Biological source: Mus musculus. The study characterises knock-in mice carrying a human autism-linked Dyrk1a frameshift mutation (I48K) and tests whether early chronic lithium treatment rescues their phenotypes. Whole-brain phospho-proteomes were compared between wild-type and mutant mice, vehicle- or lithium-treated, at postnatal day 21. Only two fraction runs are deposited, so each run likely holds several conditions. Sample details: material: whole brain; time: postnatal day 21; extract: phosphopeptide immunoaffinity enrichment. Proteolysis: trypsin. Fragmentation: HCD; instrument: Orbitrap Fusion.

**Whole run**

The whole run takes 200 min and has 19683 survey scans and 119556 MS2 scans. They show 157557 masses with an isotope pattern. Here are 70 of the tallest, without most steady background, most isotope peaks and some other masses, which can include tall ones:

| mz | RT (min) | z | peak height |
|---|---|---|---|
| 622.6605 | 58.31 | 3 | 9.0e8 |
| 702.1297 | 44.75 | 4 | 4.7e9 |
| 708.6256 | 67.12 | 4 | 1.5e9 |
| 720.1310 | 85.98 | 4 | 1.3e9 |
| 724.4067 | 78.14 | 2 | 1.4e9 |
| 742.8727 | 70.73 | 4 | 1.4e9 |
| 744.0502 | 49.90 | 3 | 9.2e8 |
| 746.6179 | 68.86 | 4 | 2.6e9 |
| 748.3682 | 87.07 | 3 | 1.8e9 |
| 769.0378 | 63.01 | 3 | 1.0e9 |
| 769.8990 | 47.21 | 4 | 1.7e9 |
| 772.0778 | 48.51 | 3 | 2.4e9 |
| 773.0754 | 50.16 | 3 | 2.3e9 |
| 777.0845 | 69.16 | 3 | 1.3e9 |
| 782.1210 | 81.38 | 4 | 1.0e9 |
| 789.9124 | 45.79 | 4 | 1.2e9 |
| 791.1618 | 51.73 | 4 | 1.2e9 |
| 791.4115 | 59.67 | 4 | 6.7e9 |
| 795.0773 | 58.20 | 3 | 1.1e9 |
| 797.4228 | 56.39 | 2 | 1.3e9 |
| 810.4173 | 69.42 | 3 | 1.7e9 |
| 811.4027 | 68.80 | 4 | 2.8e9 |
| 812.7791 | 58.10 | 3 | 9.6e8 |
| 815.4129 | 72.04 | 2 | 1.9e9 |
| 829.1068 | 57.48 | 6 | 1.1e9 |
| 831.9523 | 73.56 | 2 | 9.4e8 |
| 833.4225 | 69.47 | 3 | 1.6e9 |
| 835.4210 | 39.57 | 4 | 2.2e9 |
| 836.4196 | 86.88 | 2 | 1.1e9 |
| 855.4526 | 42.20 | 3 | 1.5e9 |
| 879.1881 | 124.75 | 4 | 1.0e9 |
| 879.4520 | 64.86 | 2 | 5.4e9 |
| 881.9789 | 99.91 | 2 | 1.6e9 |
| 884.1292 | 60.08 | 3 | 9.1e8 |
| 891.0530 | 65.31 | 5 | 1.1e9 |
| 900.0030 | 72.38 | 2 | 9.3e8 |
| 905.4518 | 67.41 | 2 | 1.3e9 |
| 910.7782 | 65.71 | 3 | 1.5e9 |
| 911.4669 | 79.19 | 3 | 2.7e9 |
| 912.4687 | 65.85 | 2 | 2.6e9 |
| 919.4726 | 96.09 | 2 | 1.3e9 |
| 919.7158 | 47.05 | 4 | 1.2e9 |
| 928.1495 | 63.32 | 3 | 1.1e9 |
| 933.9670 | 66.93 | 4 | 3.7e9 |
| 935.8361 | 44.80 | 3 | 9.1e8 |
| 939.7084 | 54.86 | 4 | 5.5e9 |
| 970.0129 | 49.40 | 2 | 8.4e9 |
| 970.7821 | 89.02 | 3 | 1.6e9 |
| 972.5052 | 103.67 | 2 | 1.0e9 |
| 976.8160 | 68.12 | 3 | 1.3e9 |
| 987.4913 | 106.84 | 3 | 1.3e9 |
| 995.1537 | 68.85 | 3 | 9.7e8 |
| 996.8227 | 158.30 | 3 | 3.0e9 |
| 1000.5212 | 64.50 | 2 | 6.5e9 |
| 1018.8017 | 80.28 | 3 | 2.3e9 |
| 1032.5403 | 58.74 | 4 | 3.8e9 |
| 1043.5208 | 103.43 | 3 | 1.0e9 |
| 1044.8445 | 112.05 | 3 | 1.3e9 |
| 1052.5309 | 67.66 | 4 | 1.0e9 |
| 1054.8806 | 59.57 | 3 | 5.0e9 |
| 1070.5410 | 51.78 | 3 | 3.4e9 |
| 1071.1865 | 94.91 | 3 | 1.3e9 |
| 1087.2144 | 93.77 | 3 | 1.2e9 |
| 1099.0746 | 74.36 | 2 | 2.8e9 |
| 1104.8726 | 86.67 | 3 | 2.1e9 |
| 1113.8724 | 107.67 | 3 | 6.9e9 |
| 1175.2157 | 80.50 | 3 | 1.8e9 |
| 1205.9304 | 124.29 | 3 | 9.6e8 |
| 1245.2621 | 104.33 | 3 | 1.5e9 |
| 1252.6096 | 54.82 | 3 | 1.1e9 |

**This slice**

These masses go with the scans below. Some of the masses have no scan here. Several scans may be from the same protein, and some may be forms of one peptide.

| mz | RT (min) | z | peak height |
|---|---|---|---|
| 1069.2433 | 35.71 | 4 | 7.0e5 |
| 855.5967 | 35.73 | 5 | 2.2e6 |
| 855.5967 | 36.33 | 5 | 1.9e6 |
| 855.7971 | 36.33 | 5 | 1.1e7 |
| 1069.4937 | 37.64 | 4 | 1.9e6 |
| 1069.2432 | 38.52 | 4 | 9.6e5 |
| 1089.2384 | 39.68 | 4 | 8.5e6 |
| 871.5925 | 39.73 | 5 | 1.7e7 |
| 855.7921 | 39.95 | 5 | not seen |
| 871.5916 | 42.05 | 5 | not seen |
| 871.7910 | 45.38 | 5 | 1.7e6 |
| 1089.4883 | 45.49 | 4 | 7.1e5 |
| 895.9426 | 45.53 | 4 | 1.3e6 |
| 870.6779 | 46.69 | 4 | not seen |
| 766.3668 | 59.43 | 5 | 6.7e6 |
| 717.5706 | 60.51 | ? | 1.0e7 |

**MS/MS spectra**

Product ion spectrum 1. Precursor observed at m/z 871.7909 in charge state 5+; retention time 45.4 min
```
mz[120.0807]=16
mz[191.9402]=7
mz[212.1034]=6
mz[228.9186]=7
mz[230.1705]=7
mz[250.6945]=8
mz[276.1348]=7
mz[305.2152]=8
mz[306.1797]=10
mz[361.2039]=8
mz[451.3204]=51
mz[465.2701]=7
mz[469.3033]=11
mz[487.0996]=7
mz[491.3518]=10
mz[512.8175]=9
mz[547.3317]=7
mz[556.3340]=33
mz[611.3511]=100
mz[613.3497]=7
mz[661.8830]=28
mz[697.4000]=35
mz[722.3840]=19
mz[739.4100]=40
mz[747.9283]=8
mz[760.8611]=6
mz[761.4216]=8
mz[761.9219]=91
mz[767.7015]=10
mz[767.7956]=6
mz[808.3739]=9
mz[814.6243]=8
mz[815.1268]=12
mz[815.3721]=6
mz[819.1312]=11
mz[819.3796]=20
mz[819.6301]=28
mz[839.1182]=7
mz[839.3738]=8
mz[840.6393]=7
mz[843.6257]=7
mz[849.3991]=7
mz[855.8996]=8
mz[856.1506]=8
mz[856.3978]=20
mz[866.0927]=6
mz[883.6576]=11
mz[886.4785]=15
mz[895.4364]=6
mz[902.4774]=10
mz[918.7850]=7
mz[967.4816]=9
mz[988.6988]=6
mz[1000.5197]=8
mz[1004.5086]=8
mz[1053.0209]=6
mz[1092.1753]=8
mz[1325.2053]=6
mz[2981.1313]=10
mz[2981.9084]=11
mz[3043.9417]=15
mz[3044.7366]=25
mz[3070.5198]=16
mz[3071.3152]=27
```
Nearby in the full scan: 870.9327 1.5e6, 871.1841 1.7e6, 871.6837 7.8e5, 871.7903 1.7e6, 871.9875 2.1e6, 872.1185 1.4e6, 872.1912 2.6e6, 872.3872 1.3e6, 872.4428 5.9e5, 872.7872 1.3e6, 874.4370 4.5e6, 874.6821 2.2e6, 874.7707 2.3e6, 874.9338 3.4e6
Best match: [+304.2071]-K[+304.2071]AESSPNAEPSDEGNSREHS[+79.9663]AGS[+79.9663]C[+57.0215]TNFQC[+57.0215]K[+304.2071] with an M+1 precursor [very weak, 15%]; else [+304.2071]-K[+304.2071]AESSPNAEPSDEGNS[+79.9663]REHS[+79.9663]AGSC[+57.0215]TNFQC[+57.0215]K[+304.2071] with an M+1 precursor [very weak, 10%]; else [+304.2071]-K[+304.2071]AESSPNAEPS[+79.9663]DEGNSREHS[+79.9663]AGSC[+57.0215]TNFQC[+57.0215]K[+304.2071] with an M+1 precursor [very weak, 10%]; else [+304.2071]-K[+304.2071]AESSPNAEPSDEGNSREHS[+79.9663]AGSC[+57.0215]T[+79.9663]NFQC[+57.0215]K[+304.2071] with an M+1 precursor [very weak, 10%]
Fragment ions (first sequence):
imm(F)	120.0807
int. PN	212.1034
int. FQ	276.1348
whole tag	305.2152
y2^2+	306.1797
y1	451.3204
b3^2+	469.3033
b4^2+	512.8175
b5-H2O^2+	547.3317
b5^2+	556.3340
y2	611.3511
b7^2+	661.8830
b8^2+	697.4000
y3-NH3	722.3840
y3	739.4100
b9^2+	761.9219
y4	886.4785
b12-H2O^2+	902.4774
b13-NH3^2+	967.4816
y5	1000.5197
b14^2+	1004.5086
b15-NH3^2+	1053.0209

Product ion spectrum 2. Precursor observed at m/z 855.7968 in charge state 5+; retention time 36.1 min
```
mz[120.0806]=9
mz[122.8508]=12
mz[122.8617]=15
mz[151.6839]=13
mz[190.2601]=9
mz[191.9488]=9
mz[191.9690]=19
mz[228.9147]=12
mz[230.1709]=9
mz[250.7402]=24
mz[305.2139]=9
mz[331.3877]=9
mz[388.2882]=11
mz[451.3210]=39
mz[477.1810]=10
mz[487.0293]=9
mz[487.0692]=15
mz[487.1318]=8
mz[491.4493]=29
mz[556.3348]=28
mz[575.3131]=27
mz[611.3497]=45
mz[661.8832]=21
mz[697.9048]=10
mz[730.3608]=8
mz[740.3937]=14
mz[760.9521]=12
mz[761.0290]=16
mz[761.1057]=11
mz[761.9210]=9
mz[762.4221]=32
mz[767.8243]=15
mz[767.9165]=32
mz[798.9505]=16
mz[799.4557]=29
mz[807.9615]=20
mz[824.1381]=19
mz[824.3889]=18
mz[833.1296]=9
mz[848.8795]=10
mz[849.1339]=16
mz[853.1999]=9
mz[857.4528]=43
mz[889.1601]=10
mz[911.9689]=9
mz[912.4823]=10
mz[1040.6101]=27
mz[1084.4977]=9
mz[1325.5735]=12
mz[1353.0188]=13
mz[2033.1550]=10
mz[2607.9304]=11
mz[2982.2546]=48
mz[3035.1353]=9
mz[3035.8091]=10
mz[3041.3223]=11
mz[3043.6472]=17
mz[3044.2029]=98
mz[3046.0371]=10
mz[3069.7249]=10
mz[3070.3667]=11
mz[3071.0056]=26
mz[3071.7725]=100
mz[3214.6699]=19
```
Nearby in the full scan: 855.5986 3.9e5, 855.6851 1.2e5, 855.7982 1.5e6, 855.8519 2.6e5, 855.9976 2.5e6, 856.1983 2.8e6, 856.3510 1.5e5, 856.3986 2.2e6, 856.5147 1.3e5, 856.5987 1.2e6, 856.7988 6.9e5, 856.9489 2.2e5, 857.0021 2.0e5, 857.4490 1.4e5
Best match: [+304.2071]-K[+304.2071]AESSPNAEPS[+79.9663]DEGNSREHSAGSC[+57.0215]TNFQ[+0.9840]C[+57.0215]K[+304.2071] [weak, 50%]
Fragment ions:
imm(F)	120.0806
whole tag	305.2139
y1	451.3210
b5^2+	556.3348
y2	611.3497
b7^2+	661.8832
y3	740.3937
b9^2+	761.9210

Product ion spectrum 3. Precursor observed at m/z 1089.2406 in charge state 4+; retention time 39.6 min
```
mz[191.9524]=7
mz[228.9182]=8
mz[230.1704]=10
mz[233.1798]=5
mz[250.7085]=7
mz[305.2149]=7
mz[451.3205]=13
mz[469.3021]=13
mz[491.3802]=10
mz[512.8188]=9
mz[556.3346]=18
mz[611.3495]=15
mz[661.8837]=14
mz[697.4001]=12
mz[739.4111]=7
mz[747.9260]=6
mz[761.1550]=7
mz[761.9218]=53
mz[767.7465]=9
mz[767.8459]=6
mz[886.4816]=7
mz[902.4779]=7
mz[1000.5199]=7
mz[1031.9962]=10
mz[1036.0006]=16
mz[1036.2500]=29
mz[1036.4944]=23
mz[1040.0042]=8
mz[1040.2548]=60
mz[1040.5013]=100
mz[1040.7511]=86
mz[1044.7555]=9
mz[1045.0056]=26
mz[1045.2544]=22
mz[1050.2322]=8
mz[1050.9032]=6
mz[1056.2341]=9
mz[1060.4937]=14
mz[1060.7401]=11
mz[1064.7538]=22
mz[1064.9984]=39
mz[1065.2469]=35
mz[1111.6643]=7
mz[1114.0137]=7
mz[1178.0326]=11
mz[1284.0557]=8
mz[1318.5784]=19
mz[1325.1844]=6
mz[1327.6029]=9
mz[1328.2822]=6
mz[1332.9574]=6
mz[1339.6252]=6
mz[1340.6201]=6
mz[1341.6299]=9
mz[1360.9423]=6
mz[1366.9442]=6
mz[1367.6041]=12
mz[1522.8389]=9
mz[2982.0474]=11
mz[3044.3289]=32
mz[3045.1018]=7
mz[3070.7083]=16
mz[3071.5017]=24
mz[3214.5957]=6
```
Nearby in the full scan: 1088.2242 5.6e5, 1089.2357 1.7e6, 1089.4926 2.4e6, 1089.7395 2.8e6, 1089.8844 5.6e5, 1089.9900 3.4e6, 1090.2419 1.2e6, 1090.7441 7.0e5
Best match: [+304.2071]-K[+304.2071]AESSPNAEPS[+79.9663]DEGNS[+79.9663]REHSAGSC[+57.0215]TNFQC[+57.0215]K[+304.2071] [weak, 40%]; else [+304.2071]-K[+304.2071]AESSPNAEPS[+79.9663]DEGNSREHS[+79.9663]AGSC[+57.0215]TNFQC[+57.0215]K[+304.2071] [very weak, 25%]; else [+304.2071]-K[+304.2071]AESSPNAEPS[+79.9663]DEGNSREHSAGS[+79.9663]C[+57.0215]TNFQC[+57.0215]K[+304.2071] [very weak, 10%]; else [+304.2071]-K[+304.2071]AESSPNAEPS[+79.9663]DEGNSREHSAGSC[+57.0215]T[+79.9663]NFQC[+57.0215]K[+304.2071] [very weak, 5%]
Fragment ions (first sequence):
whole tag	305.2149
y1	451.3205
b3^2+	469.3021
b4^2+	512.8188
b5^2+	556.3346
y2	611.3495
b7^2+	661.8837
b8^2+	697.4001
y3	739.4111
b9^2+	761.9218
y4	886.4816
b12-H3PO4^2+	902.4779
y5	1000.5199
p-H3PO4^4+	1064.7538
p-H3PO4^4+ isotope	1064.9984
p-H3PO4^4+ 2nd isotope	1065.2469
b5	1111.6643
y18-H3PO4^2+	1178.0326
b18-H2O^2+	1318.5784
b9	1522.8389

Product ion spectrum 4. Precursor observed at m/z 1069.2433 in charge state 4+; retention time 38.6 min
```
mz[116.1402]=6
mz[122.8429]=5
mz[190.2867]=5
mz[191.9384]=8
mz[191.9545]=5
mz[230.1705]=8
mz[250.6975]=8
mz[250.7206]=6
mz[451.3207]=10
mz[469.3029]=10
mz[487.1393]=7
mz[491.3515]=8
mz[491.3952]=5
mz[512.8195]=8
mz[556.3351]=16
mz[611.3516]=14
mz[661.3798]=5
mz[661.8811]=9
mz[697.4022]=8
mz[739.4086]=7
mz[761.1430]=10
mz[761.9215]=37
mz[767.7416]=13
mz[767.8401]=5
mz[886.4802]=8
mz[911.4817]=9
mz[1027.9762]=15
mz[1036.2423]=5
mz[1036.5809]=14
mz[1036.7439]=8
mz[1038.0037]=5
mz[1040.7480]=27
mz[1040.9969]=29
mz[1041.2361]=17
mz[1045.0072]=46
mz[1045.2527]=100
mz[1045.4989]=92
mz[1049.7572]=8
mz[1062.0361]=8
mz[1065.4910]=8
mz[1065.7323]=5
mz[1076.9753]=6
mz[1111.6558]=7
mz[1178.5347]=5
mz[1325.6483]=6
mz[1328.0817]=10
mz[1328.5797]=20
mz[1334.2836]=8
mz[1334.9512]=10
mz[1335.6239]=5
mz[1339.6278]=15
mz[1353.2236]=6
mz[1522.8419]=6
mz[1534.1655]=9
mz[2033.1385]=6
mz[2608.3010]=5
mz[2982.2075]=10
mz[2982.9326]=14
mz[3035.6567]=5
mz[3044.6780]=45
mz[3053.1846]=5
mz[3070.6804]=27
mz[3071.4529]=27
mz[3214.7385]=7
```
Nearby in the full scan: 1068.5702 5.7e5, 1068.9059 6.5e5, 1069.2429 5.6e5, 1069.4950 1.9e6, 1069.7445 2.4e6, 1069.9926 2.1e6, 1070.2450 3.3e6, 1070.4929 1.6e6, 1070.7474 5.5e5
Best match: [+304.2071]-K[+304.2071]AESSPNAEPSDEGNSREHS[+79.9663]AGSC[+57.0215]TNFQC[+57.0215]K[+304.2071] [very weak, 35%]; else [+304.2071]-K[+304.2071]AESSPNAEPSDEGNS[+79.9663]REHSAGSC[+57.0215]TNFQC[+57.0215]K[+304.2071] [very weak, 20%]; else [+304.2071]-K[+304.2071]AESSPNAEPSDEGNSREHSAGS[+79.9663]C[+57.0215]TNFQC[+57.0215]K[+304.2071] [very weak, 20%]; else [+304.2071]-K[+304.2071]AESSPNAEPSDEGNSREHSAGSC[+57.0215]T[+79.9663]NFQC[+57.0215]K[+304.2071] [very weak, 10%]
Fragment ions (first sequence):
y1	451.3207
b3^2+	469.3029
b4^2+	512.8195
b5^2+	556.3351
y2	611.3516
b7^2+	661.8811
b8^2+	697.4022
y3	739.4086
b9^2+	761.9215
y4	886.4802
b12^2+	911.4817
y15-H3PO4^2+	1027.9762
y15^2+	1076.9753
b5	1111.6558
b9	1522.8419

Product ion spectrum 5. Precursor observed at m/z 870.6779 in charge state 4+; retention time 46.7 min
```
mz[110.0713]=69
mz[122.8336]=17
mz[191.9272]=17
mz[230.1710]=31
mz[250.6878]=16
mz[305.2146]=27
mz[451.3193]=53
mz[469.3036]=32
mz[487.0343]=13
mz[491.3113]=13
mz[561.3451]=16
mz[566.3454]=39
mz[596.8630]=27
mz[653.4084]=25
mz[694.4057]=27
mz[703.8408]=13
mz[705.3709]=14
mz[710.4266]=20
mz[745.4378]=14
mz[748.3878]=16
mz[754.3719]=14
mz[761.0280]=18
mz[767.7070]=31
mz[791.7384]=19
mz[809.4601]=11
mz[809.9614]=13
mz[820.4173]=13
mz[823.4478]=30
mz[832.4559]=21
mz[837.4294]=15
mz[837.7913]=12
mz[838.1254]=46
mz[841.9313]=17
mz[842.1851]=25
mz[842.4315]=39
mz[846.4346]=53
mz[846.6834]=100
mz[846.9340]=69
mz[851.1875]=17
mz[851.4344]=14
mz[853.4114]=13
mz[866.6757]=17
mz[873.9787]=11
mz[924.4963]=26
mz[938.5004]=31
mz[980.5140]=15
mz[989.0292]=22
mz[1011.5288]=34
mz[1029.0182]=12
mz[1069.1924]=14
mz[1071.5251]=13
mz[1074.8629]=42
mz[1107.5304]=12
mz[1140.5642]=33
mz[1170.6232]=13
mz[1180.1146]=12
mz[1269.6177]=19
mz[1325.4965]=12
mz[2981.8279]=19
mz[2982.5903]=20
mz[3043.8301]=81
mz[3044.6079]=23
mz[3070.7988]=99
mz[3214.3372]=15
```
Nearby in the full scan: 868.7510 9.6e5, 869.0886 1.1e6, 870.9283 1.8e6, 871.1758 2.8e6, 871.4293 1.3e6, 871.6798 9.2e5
Best match: [+304.2071]-AEK[+304.2071]PSALNS[+79.9663]EEETHEQSTEQDK[+304.2071] [very strong, 99%]
Fragment ions:
imm(H)	110.0713
whole tag	305.2146
y1	451.3193
b3^2+	469.3036
b5^2+	561.3451
y2	566.3454
b6^2+	596.8630
b7^2+	653.4084
y3	694.4057
b8^2+	710.4266
b10-H3PO4^2+	809.4601
b10-H3PO4^2+ isotope	809.9614
y4	823.4478
b11-H3PO4^2+	873.9787
y5	924.4963
b12-H3PO4^2+	938.5004
b13-H3PO4^2+	989.0292
y6	1011.5288

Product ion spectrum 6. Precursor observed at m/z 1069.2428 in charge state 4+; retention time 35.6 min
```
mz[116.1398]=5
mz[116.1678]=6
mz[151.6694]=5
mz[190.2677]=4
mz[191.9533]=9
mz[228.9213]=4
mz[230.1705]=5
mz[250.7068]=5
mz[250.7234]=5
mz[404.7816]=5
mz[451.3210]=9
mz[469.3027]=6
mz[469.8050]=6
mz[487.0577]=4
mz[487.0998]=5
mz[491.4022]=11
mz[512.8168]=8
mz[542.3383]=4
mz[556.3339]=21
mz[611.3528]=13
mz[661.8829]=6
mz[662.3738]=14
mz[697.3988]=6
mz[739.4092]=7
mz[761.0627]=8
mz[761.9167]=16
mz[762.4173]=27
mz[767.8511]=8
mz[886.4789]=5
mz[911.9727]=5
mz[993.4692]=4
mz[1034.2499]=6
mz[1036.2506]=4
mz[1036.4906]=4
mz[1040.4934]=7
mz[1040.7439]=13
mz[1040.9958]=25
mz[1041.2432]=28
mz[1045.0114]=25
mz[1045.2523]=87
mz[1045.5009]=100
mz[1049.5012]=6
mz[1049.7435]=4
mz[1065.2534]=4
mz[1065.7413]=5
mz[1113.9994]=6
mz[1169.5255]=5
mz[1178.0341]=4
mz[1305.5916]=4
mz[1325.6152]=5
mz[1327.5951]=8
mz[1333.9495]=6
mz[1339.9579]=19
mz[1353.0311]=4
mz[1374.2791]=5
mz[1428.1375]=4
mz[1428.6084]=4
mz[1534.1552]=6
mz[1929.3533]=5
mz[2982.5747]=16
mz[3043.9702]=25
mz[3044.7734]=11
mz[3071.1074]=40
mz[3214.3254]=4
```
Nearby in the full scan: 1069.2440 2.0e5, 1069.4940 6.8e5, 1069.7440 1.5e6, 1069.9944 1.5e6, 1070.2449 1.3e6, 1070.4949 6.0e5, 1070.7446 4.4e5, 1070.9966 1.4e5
Best match: [+304.2071]-K[+304.2071]AESSPNAEPSDEGNS[+79.9663]REHSAGSC[+57.0215]TNFQC[+57.0215]K[+304.2071] [weak, 50%]; else [+304.2071]-K[+304.2071]AESSPNAEPSDEGNSREHS[+79.9663]AGSC[+57.0215]TNFQC[+57.0215]K[+304.2071] [very weak, 15%]; else [+304.2071]-K[+304.2071]AESSPNAEPSDEGNSREHSAGS[+79.9663]C[+57.0215]TNFQC[+57.0215]K[+304.2071] [very weak, 15%]; else [+304.2071]-K[+304.2071]AESSPNAEPSDEGNSREHSAGSC[+57.0215]T[+79.9663]NFQC[+57.0215]K[+304.2071] [very weak, 10%]
Fragment ions (first sequence):
b2^2+	404.7816
y1	451.3210
b3^2+	469.3027
b3^2+ isotope	469.8050
b4^2+	512.8168
b5^2+	556.3339
y2	611.3528
b7^2+	661.8829
b8^2+	697.3988
y3	739.4092
b9^2+	761.9167
b9^2+ isotope	762.4173
y4	886.4789
y14^2+	993.4692
y18-H3PO4^2+	1178.0341
y21-H3PO4^2+	1327.5951

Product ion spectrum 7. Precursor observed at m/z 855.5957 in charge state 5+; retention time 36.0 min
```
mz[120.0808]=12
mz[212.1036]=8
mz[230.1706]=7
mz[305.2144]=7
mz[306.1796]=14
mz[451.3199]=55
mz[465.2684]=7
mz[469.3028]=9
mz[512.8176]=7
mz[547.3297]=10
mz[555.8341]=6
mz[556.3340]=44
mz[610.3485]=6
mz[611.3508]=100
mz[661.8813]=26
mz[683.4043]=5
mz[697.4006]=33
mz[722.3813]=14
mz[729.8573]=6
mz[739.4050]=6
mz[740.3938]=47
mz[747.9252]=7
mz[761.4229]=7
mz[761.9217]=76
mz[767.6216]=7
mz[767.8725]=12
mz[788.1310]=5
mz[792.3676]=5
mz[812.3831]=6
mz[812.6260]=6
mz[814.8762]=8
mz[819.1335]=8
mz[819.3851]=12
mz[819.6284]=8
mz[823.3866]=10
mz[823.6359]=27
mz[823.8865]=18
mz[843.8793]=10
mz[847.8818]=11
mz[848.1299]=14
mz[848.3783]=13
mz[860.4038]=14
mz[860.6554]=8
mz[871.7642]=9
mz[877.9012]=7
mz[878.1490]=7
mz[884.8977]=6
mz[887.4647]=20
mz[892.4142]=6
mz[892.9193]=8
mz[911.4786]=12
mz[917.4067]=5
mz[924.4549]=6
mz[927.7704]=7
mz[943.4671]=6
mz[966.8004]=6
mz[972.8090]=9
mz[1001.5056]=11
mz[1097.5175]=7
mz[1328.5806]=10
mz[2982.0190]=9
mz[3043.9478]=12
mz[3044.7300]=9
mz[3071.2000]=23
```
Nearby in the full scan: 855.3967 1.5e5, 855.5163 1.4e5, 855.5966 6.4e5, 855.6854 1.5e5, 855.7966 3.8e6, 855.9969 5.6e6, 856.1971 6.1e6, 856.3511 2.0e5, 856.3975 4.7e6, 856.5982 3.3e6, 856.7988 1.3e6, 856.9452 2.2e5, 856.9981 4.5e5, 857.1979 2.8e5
Best match: [+304.2071]-K[+304.2071]AESSPNAEPSDEGNSREHS[+79.9663]AGSC[+57.0215]TNFQC[+57.0215]K[+304.2071] [very weak, 35%]; else [+304.2071]-K[+304.2071]AESSPNAEPSDEGNS[+79.9663]REHSAGSC[+57.0215]TNFQC[+57.0215]K[+304.2071] [very weak, 25%]; else [+304.2071]-K[+304.2071]AESSPNAEPSDEGNSREHSAGS[+79.9663]C[+57.0215]TNFQC[+57.0215]K[+304.2071] [very weak, 15%]; else [+304.2071]-K[+304.2071]AESSPNAEPSDEGNSREHSAGSC[+57.0215]T[+79.9663]NFQC[+57.0215]K[+304.2071] [very weak, 10%]
Fragment ions (first sequence):
imm(F)	120.0808
int. PN	212.1036
whole tag	305.2144
y2^2+	306.1796
y1	451.3199
b3^2+	469.3028
b4^2+	512.8176
b5-H2O^2+	547.3297
b5^2+	556.3340
y2	611.3508
b7^2+	661.8813
b8^2+	697.4006
y3-NH3	722.3813
y3	739.4050
b9^2+	761.9217
b12^2+	911.4786

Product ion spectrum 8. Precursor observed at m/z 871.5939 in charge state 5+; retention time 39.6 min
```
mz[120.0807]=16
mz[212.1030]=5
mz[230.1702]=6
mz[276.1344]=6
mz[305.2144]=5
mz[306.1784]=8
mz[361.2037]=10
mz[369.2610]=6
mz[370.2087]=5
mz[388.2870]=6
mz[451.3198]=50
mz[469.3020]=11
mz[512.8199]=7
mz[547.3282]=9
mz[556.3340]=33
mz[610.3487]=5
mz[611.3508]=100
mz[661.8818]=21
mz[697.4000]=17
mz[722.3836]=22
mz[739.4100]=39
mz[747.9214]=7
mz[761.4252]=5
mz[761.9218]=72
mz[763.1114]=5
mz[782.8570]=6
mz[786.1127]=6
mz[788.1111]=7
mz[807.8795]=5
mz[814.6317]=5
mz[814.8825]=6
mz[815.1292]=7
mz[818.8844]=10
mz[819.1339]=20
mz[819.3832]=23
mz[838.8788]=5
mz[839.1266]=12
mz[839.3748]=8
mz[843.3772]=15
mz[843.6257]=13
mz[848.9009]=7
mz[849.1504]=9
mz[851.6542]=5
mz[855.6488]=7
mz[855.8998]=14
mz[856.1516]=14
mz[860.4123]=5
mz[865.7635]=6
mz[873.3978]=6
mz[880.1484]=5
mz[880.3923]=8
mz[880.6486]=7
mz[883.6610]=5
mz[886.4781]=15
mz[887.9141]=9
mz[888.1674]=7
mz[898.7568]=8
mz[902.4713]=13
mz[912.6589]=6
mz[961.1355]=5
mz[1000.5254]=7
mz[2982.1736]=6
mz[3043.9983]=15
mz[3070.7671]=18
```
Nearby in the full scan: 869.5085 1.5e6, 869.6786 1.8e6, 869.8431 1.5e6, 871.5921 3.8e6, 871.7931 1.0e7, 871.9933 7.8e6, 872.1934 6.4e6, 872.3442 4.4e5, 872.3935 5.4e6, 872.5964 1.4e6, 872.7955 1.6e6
Best match: [+304.2071]-K[+304.2071]AESSPNAEPS[+79.9663]DEGNSREHS[+79.9663]AGSC[+57.0215]TNFQC[+57.0215]K[+304.2071] [very weak, 30%]; else [+304.2071]-K[+304.2071]AESSPNAEPS[+79.9663]DEGNS[+79.9663]REHSAGSC[+57.0215]TNFQC[+57.0215]K[+304.2071] [very weak, 25%]; else [+304.2071]-K[+304.2071]AESSPNAEPS[+79.9663]DEGNSREHSAGS[+79.9663]C[+57.0215]TNFQC[+57.0215]K[+304.2071] [very weak, 15%]; else [+304.2071]-K[+304.2071]AESSPNAEPS[+79.9663]DEGNSREHSAGSC[+57.0215]T[+79.9663]NFQC[+57.0215]K[+304.2071] [very weak, 5%]
Fragment ions (first sequence):
imm(F)	120.0807
int. PN	212.1030
int. FQ	276.1344
whole tag	305.2144
y2^2+	306.1784
b1^2+	369.2610
y3^2+	370.2087
y1	451.3198
b3^2+	469.3020
b4^2+	512.8199
b5-H2O^2+	547.3282
b5^2+	556.3340
y2	611.3508
b7^2+	661.8818
b8^2+	697.4000
y3-NH3	722.3836
y3	739.4100
b9^2+	761.9218
y4	886.4781
b12-H3PO4^2+	902.4713
y5	1000.5254

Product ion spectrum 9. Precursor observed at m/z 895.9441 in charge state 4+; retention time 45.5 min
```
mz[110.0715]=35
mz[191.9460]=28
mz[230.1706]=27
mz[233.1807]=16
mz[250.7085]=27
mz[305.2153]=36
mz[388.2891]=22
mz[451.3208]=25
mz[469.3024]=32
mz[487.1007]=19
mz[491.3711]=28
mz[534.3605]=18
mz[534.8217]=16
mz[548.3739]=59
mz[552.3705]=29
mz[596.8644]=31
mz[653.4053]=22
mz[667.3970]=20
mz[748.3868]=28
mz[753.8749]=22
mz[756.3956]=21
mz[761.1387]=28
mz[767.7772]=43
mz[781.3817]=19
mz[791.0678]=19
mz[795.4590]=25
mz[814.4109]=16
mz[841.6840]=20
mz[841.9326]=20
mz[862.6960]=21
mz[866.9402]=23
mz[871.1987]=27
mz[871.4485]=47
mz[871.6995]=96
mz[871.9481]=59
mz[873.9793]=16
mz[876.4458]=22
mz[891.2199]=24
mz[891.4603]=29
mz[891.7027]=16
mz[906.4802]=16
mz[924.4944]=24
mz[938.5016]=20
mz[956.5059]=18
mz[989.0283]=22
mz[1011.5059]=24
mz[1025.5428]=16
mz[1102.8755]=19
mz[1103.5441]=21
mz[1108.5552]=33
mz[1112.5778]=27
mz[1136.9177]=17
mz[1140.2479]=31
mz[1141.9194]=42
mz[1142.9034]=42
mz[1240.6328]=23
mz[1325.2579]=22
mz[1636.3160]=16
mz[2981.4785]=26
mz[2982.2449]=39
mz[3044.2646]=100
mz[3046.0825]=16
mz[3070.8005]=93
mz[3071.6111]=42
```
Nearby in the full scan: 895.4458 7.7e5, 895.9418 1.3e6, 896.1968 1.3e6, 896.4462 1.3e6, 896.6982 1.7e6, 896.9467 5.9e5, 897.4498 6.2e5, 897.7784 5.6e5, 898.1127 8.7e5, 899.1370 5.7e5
Against scan 5, the neutral mass is about 101.06 Da heavier. The peaks in common include that scan's b3^2+, b6^2+ and b7^2+. Shifted by that mass: that scan's y1 to 552.3705 (y2 here), y2 to 667.3970 (y3 here), y3 to 795.4590 (y4 here), y4 to 924.4944 (y5 here), y5 to 1025.5428 (y6 here).
Best match: [+304.2071]-AEK[+304.2071]PSALNS[+79.9663]EEETHEQSTEQDK[+304.2071]T [strong, 95%]
Fragment ions:
imm(H)	110.0715
whole tag	305.2153
b3^2+	469.3024
y2-H2O	534.3605
y2	552.3705
b6^2+	596.8644
b7^2+	653.4053
y3	667.3970
y10^2+	753.8749
y4	795.4590
p-H3PO4^4+	871.4485
p-H3PO4^4+ isotope	871.6995
p-H3PO4^4+ 2nd isotope	871.9481
b11-H3PO4^2+	873.9793
y5-H2O	906.4802
y5	924.4944
b12-H3PO4^2+	938.5016
b13-H3PO4^2+	989.0283
y6	1025.5428
y7	1112.5778
y8	1240.6328

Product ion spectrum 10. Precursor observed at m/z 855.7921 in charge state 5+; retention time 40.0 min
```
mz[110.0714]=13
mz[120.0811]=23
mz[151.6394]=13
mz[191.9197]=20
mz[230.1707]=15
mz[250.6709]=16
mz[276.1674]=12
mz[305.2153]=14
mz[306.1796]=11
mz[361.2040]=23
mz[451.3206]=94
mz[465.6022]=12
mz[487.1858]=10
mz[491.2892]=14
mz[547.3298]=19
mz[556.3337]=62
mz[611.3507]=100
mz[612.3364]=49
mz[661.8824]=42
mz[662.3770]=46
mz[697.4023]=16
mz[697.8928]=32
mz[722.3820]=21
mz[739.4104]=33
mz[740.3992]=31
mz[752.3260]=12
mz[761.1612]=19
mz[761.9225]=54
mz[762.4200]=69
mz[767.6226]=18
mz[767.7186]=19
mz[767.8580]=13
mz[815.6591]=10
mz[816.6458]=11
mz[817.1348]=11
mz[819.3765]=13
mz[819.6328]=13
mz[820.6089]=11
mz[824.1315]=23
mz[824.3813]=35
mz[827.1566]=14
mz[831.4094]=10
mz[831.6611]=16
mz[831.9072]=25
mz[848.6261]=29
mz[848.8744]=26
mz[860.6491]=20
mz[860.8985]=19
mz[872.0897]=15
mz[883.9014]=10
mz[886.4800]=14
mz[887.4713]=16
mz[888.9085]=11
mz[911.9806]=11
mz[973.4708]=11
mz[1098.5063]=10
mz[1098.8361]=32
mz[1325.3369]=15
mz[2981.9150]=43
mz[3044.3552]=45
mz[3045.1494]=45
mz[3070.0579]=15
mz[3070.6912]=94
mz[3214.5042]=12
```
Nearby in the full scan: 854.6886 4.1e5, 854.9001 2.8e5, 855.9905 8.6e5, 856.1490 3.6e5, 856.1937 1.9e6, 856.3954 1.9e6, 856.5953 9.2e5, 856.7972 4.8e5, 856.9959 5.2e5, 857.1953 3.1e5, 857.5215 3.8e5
Best match: [+304.2071]-K[+304.2071]AESSPNAEPSDEGNSREHS[+79.9663]AGSC[+57.0215]TNFQC[+57.0215]K[+304.2071] with an M+1 precursor [very weak, 15%]; else [+304.2071]-K[+304.2071]AESSPNAEPSDEGNS[+79.9663]REHSAGSC[+57.0215]TNFQC[+57.0215]K[+304.2071] with an M+1 precursor [very weak, 15%]; else [+304.2071]-K[+304.2071]AESSPNAEPS[+79.9663]DEGNSREHSAGSC[+57.0215]TN[+0.9840]FQC[+57.0215]K[+304.2071] [very weak, 15%]; else [+304.2071]-K[+304.2071]AESSPNAEPS[+79.9663]DEGNSREHSAGSC[+57.0215]TNFQC[+57.0215]K[+304.2071] with an M+1 precursor [very weak, 15%]
Fragment ions (first sequence):
imm(H)	110.0714
imm(F)	120.0811
whole tag	305.2153
y2^2+	306.1796
y1	451.3206
b5-H2O^2+	547.3298
b5^2+	556.3337
y2	611.3507
b7^2+	661.8824
b8^2+	697.4023
y3-NH3	722.3820
y3	739.4104
b9^2+	761.9225
b9^2+ isotope	762.4200
y4	886.4800

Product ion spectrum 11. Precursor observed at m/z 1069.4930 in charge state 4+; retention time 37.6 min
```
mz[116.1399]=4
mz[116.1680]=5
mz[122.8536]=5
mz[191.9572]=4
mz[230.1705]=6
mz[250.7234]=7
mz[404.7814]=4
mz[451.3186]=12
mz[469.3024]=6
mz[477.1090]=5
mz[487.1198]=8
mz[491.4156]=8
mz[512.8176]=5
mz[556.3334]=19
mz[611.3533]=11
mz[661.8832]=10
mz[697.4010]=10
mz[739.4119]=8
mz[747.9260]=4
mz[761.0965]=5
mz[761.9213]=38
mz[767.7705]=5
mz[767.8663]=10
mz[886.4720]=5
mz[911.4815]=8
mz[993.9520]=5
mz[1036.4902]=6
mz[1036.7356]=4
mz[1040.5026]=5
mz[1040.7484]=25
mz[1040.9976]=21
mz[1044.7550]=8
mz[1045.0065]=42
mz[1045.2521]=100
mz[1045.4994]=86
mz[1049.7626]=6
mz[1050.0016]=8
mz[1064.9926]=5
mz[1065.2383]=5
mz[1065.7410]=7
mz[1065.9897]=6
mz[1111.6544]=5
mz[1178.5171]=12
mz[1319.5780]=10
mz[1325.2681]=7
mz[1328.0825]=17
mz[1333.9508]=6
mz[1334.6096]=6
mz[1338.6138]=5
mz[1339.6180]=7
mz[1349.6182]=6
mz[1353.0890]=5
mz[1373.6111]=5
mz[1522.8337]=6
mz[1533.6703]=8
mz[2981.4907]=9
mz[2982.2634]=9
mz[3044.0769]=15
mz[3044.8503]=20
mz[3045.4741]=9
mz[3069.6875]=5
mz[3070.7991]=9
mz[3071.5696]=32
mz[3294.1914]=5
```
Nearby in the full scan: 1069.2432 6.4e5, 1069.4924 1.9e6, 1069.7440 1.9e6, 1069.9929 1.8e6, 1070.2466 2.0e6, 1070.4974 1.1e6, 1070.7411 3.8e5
Best match: [+304.2071]-K[+304.2071]AESSPNAEPSDEGNS[+79.9663]REHSAGSC[+57.0215]TN[+0.9840]FQC[+57.0215]K[+304.2071] [strong, 85%]; else [+304.2071]-K[+304.2071]AESSPNAEPSDEGN[+0.9840]S[+79.9663]REHSAGSC[+57.0215]TNFQC[+57.0215]K[+304.2071] [very weak, 5%]
Fragment ions (first sequence):
b2^2+	404.7814
y1	451.3186
b3^2+	469.3024
b4^2+	512.8176
b5^2+	556.3334
y2	611.3533
b7^2+	661.8832
b8^2+	697.4010
y3	739.4119
b9^2+	761.9213
y4	886.4720
b12^2+	911.4815
y14^2+	993.9520
p-H3PO4^4+	1045.0065
p-H3PO4^4+ isotope	1045.2521
p-H3PO4^4+ 2nd isotope	1045.4994
p-H2O^4+	1064.9926
p-NH3^4+	1065.2383
b5	1111.6544
y18-H3PO4^2+	1178.5171
y21-H3PO4^2+	1328.0825
y8	1349.6182
b9	1522.8337
y25-H3PO4^2+	1533.6703

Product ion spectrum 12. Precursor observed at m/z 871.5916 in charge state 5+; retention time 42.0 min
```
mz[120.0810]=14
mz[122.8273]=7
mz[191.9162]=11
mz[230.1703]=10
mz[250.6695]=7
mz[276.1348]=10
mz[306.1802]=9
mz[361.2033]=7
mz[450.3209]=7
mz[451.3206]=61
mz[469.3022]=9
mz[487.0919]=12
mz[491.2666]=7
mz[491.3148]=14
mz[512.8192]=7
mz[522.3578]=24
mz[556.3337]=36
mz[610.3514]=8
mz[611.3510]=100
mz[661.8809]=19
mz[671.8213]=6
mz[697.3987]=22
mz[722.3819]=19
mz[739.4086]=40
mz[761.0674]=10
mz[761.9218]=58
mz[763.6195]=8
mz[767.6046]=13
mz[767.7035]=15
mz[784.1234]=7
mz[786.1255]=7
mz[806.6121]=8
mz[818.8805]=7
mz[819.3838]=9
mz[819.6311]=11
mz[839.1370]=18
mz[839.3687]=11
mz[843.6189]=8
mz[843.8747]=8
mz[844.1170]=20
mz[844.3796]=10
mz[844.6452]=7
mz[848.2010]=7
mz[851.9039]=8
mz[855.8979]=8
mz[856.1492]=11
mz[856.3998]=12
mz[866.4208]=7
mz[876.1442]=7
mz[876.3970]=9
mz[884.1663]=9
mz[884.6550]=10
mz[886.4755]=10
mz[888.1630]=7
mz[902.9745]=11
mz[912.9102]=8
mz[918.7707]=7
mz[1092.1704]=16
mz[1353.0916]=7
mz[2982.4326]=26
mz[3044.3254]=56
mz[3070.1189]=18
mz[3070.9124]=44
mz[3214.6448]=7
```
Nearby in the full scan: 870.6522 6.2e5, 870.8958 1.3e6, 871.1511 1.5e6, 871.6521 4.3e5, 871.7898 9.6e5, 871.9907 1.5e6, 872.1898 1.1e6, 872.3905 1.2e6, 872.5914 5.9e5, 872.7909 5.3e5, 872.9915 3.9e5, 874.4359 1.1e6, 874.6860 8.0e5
Best match: [+304.2071]-K[+304.2071]AESSPNAEPSDEGNS[+79.9663]REHS[+79.9663]AGSC[+57.0215]TNFQC[+57.0215]K[+304.2071] [very weak, 15%]; else [+304.2071]-K[+304.2071]AESSPNAEPS[+79.9663]DEGNSREHS[+79.9663]AGSC[+57.0215]TNFQC[+57.0215]K[+304.2071] [very weak, 15%]; else [+304.2071]-K[+304.2071]AESSPNAEPSDEGNSREHS[+79.9663]AGS[+79.9663]C[+57.0215]TNFQC[+57.0215]K[+304.2071] [very weak, 15%]; else [+304.2071]-K[+304.2071]AESSPNAEPS[+79.9663]DEGNS[+79.9663]REHSAGSC[+57.0215]TNFQC[+57.0215]K[+304.2071] [very weak, 10%]
Fragment ions (first sequence):
imm(F)	120.0810
int. FQ	276.1348
y2^2+	306.1802
y1	451.3206
b3^2+	469.3022
b4^2+	512.8192
b5^2+	556.3337
y2	611.3510
b7^2+	661.8809
b8^2+	697.3987
y3-NH3	722.3819
y3	739.4086
b9^2+	761.9218
y4	886.4755

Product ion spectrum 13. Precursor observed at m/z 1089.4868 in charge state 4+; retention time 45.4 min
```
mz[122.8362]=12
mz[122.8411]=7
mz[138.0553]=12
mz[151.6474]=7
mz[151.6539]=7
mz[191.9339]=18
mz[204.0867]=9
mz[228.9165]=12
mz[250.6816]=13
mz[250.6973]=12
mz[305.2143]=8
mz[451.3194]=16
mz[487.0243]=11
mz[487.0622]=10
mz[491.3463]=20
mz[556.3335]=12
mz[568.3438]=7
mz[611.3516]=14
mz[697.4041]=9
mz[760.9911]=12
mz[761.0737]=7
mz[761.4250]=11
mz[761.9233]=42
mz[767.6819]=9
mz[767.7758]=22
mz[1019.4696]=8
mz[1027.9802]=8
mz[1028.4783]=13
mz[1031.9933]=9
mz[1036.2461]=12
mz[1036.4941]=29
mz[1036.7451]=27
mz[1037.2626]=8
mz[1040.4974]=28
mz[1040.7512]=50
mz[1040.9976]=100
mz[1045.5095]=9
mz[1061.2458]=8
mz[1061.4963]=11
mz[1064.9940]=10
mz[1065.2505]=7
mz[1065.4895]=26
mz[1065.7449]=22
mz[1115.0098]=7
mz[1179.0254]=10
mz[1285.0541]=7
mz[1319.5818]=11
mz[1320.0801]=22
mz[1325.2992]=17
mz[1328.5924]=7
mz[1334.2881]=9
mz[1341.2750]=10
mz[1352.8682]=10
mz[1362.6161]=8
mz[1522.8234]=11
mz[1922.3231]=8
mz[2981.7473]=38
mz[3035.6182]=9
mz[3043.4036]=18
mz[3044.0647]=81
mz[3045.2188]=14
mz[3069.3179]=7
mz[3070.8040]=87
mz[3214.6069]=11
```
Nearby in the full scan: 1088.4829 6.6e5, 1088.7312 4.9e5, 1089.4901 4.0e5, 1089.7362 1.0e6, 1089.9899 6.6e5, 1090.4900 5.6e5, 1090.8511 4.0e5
Best match: [+304.2071]-K[+304.2071]AESSPNAEPS[+79.9663]DEGNSREHS[+79.9663]AGSC[+57.0215]TNFQC[+57.0215]K[+304.2071] with an M+1 precursor [very weak, 10%]; else [+304.2071]-K[+304.2071]AESSPNAEPS[+79.9663]DEGNS[+79.9663]REHSAGSC[+57.0215]TNFQC[+57.0215]K[+304.2071] with an M+1 precursor [very weak, 10%]; else [+304.2071]-K[+304.2071]AESSPNAEPS[+79.9663]DEGN[+0.9840]S[+79.9663]REHSAGSC[+57.0215]TNFQC[+57.0215]K[+304.2071] [very weak, 10%]; else [+304.2071]-K[+304.2071]AESSPNAEPS[+79.9663]DEGNSREHSAGS[+79.9663]C[+57.0215]TNFQC[+57.0215]K[+304.2071] with an M+1 precursor [very weak, 5%]
Fragment ions (first sequence):
whole tag	305.2143
y1	451.3194
b5^2+	556.3335
y2	611.3516
b8^2+	697.4041
b9^2+	761.9233
y15-H3PO4^2+	1027.9802
y15-H3PO4^2+ isotope	1028.4783
b9	1522.8234

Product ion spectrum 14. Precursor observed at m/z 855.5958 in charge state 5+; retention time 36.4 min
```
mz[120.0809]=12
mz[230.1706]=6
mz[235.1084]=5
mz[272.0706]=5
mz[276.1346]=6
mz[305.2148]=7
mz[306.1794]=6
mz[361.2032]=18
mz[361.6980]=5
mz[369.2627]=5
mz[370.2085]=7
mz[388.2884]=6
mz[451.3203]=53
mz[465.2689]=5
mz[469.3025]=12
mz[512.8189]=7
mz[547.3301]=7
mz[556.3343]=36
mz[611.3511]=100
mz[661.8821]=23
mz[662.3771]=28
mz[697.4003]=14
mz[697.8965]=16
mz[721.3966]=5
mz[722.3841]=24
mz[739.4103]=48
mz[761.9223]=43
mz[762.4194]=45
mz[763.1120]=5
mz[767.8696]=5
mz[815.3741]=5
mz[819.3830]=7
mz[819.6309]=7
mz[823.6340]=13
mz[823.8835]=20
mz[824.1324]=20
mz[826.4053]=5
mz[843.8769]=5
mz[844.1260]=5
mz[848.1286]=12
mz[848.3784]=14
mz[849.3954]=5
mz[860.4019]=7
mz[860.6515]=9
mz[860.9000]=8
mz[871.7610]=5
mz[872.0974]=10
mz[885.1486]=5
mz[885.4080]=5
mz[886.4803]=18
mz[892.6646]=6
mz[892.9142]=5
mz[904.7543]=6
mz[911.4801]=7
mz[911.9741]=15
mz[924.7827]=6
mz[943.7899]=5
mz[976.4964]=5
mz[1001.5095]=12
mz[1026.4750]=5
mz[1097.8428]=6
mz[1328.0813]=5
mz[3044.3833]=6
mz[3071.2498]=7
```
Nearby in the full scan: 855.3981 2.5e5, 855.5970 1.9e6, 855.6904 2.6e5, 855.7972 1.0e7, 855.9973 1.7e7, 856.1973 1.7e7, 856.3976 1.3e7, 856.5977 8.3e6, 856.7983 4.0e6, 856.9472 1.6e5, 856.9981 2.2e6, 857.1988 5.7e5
Best match: [+304.2071]-K[+304.2071]AESSPNAEPSDEGNSREHS[+79.9663]AGSC[+57.0215]TNFQC[+57.0215]K[+304.2071] [very weak, 35%]; else [+304.2071]-K[+304.2071]AESSPNAEPSDEGNS[+79.9663]REHSAGSC[+57.0215]TNFQC[+57.0215]K[+304.2071] [very weak, 25%]; else [+304.2071]-K[+304.2071]AESSPNAEPSDEGNSREHSAGS[+79.9663]C[+57.0215]TNFQC[+57.0215]K[+304.2071] [very weak, 15%]; else [+304.2071]-K[+304.2071]AESSPNAEPSDEGNSREHSAGSC[+57.0215]T[+79.9663]NFQC[+57.0215]K[+304.2071] [very weak, 10%]
Fragment ions (first sequence):
imm(F)	120.0809
int. FQ	276.1346
whole tag	305.2148
y2^2+	306.1794
y3-NH3^2+	361.6980
b1^2+	369.2627
y3^2+	370.2085
y1	451.3203
b3^2+	469.3025
b4^2+	512.8189
b5-H2O^2+	547.3301
b5^2+	556.3343
y2	611.3511
b7^2+	661.8821
b8^2+	697.4003
b8^2+ isotope	697.8965
y3-H2O	721.3966
y3-NH3	722.3841
y3	739.4103
b9^2+	761.9223
b9^2+ isotope	762.4194
y4	886.4803
b12^2+	911.4801
b12^2+ isotope	911.9741

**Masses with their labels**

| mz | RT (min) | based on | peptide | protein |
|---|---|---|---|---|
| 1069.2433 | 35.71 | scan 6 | [+304.2071]-K[+304.2071]AESSPNAEPSDEGNS[+79.9663]REHSAGSC[+57.0215]TNFQC[+57.0215]K[+304.2071] (site uncertain) | Sparcl1 |
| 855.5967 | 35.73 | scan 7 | [+304.2071]-K[+304.2071]AESSPNAEPSDEGNSREHS[+79.9663]AGSC[+57.0215]TNFQC[+57.0215]K[+304.2071] (site uncertain) | Sparcl1 |
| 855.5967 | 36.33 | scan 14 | [+304.2071]-K[+304.2071]AESSPNAEPSDEGNSREHS[+79.9663]AGSC[+57.0215]TNFQC[+57.0215]K[+304.2071] (site uncertain) | Sparcl1 |
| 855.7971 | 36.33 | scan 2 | [+304.2071]-K[+304.2071]AESSPNAEPS[+79.9663]DEGNSREHSAGSC[+57.0215]TNFQ[+0.9840]C[+57.0215]K[+304.2071] (uncertain) | Sparcl1, if the peptide is right |
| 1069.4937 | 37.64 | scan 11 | [+304.2071]-K[+304.2071]AESSPNAEPSDEGNS[+79.9663]REHSAGSC[+57.0215]TN[+0.9840]FQC[+57.0215]K[+304.2071] | Sparcl1 |
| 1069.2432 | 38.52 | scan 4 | [+304.2071]-K[+304.2071]AESSPNAEPSDEGNSREHS[+79.9663]AGSC[+57.0215]TNFQC[+57.0215]K[+304.2071] (site uncertain) | Sparcl1 |
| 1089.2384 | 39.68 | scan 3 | [+304.2071]-K[+304.2071]AESSPNAEPS[+79.9663]DEGNS[+79.9663]REHSAGSC[+57.0215]TNFQC[+57.0215]K[+304.2071] (site uncertain) | Sparcl1 |
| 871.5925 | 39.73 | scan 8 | [+304.2071]-K[+304.2071]AESSPNAEPS[+79.9663]DEGNSREHS[+79.9663]AGSC[+57.0215]TNFQC[+57.0215]K[+304.2071] (only a guess) | Sparcl1, if the peptide is right |
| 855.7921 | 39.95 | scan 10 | [+304.2071]-K[+304.2071]AESSPNAEPSDEGNSREHS[+79.9663]AGSC[+57.0215]TNFQC[+57.0215]K[+304.2071] with an M+1 precursor (only a guess) | Sparcl1, if the peptide is right |
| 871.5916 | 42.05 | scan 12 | [+304.2071]-K[+304.2071]AESSPNAEPSDEGNS[+79.9663]REHS[+79.9663]AGSC[+57.0215]TNFQC[+57.0215]K[+304.2071] (only a guess) | Sparcl1, if the peptide is right |
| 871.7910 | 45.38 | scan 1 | [+304.2071]-K[+304.2071]AESSPNAEPSDEGNSREHS[+79.9663]AGS[+79.9663]C[+57.0215]TNFQC[+57.0215]K[+304.2071] with an M+1 precursor (only a guess) | Sparcl1, if the peptide is right |
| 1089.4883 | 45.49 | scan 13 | [+304.2071]-K[+304.2071]AESSPNAEPS[+79.9663]DEGNSREHS[+79.9663]AGSC[+57.0215]TNFQC[+57.0215]K[+304.2071] with an M+1 precursor (only a guess) | Sparcl1, if the peptide is right |
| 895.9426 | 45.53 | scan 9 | [+304.2071]-AEK[+304.2071]PSALNS[+79.9663]EEETHEQSTEQDK[+304.2071]T | Sparcl1 |
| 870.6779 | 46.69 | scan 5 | [+304.2071]-AEK[+304.2071]PSALNS[+79.9663]EEETHEQSTEQDK[+304.2071] | Sparcl1 |
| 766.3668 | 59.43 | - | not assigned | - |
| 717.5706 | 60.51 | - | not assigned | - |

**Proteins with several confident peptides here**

- Scans 3, 4, 5, 6, 7, 9, 11 and 14: 3 peptides of SPARC-like protein 1 (Sparcl1, P70663). These scans cover residues 62-84 and 396-425 of its 650 residues. Scans 1, 2, 8, 10, 12 and 13 may belong here too.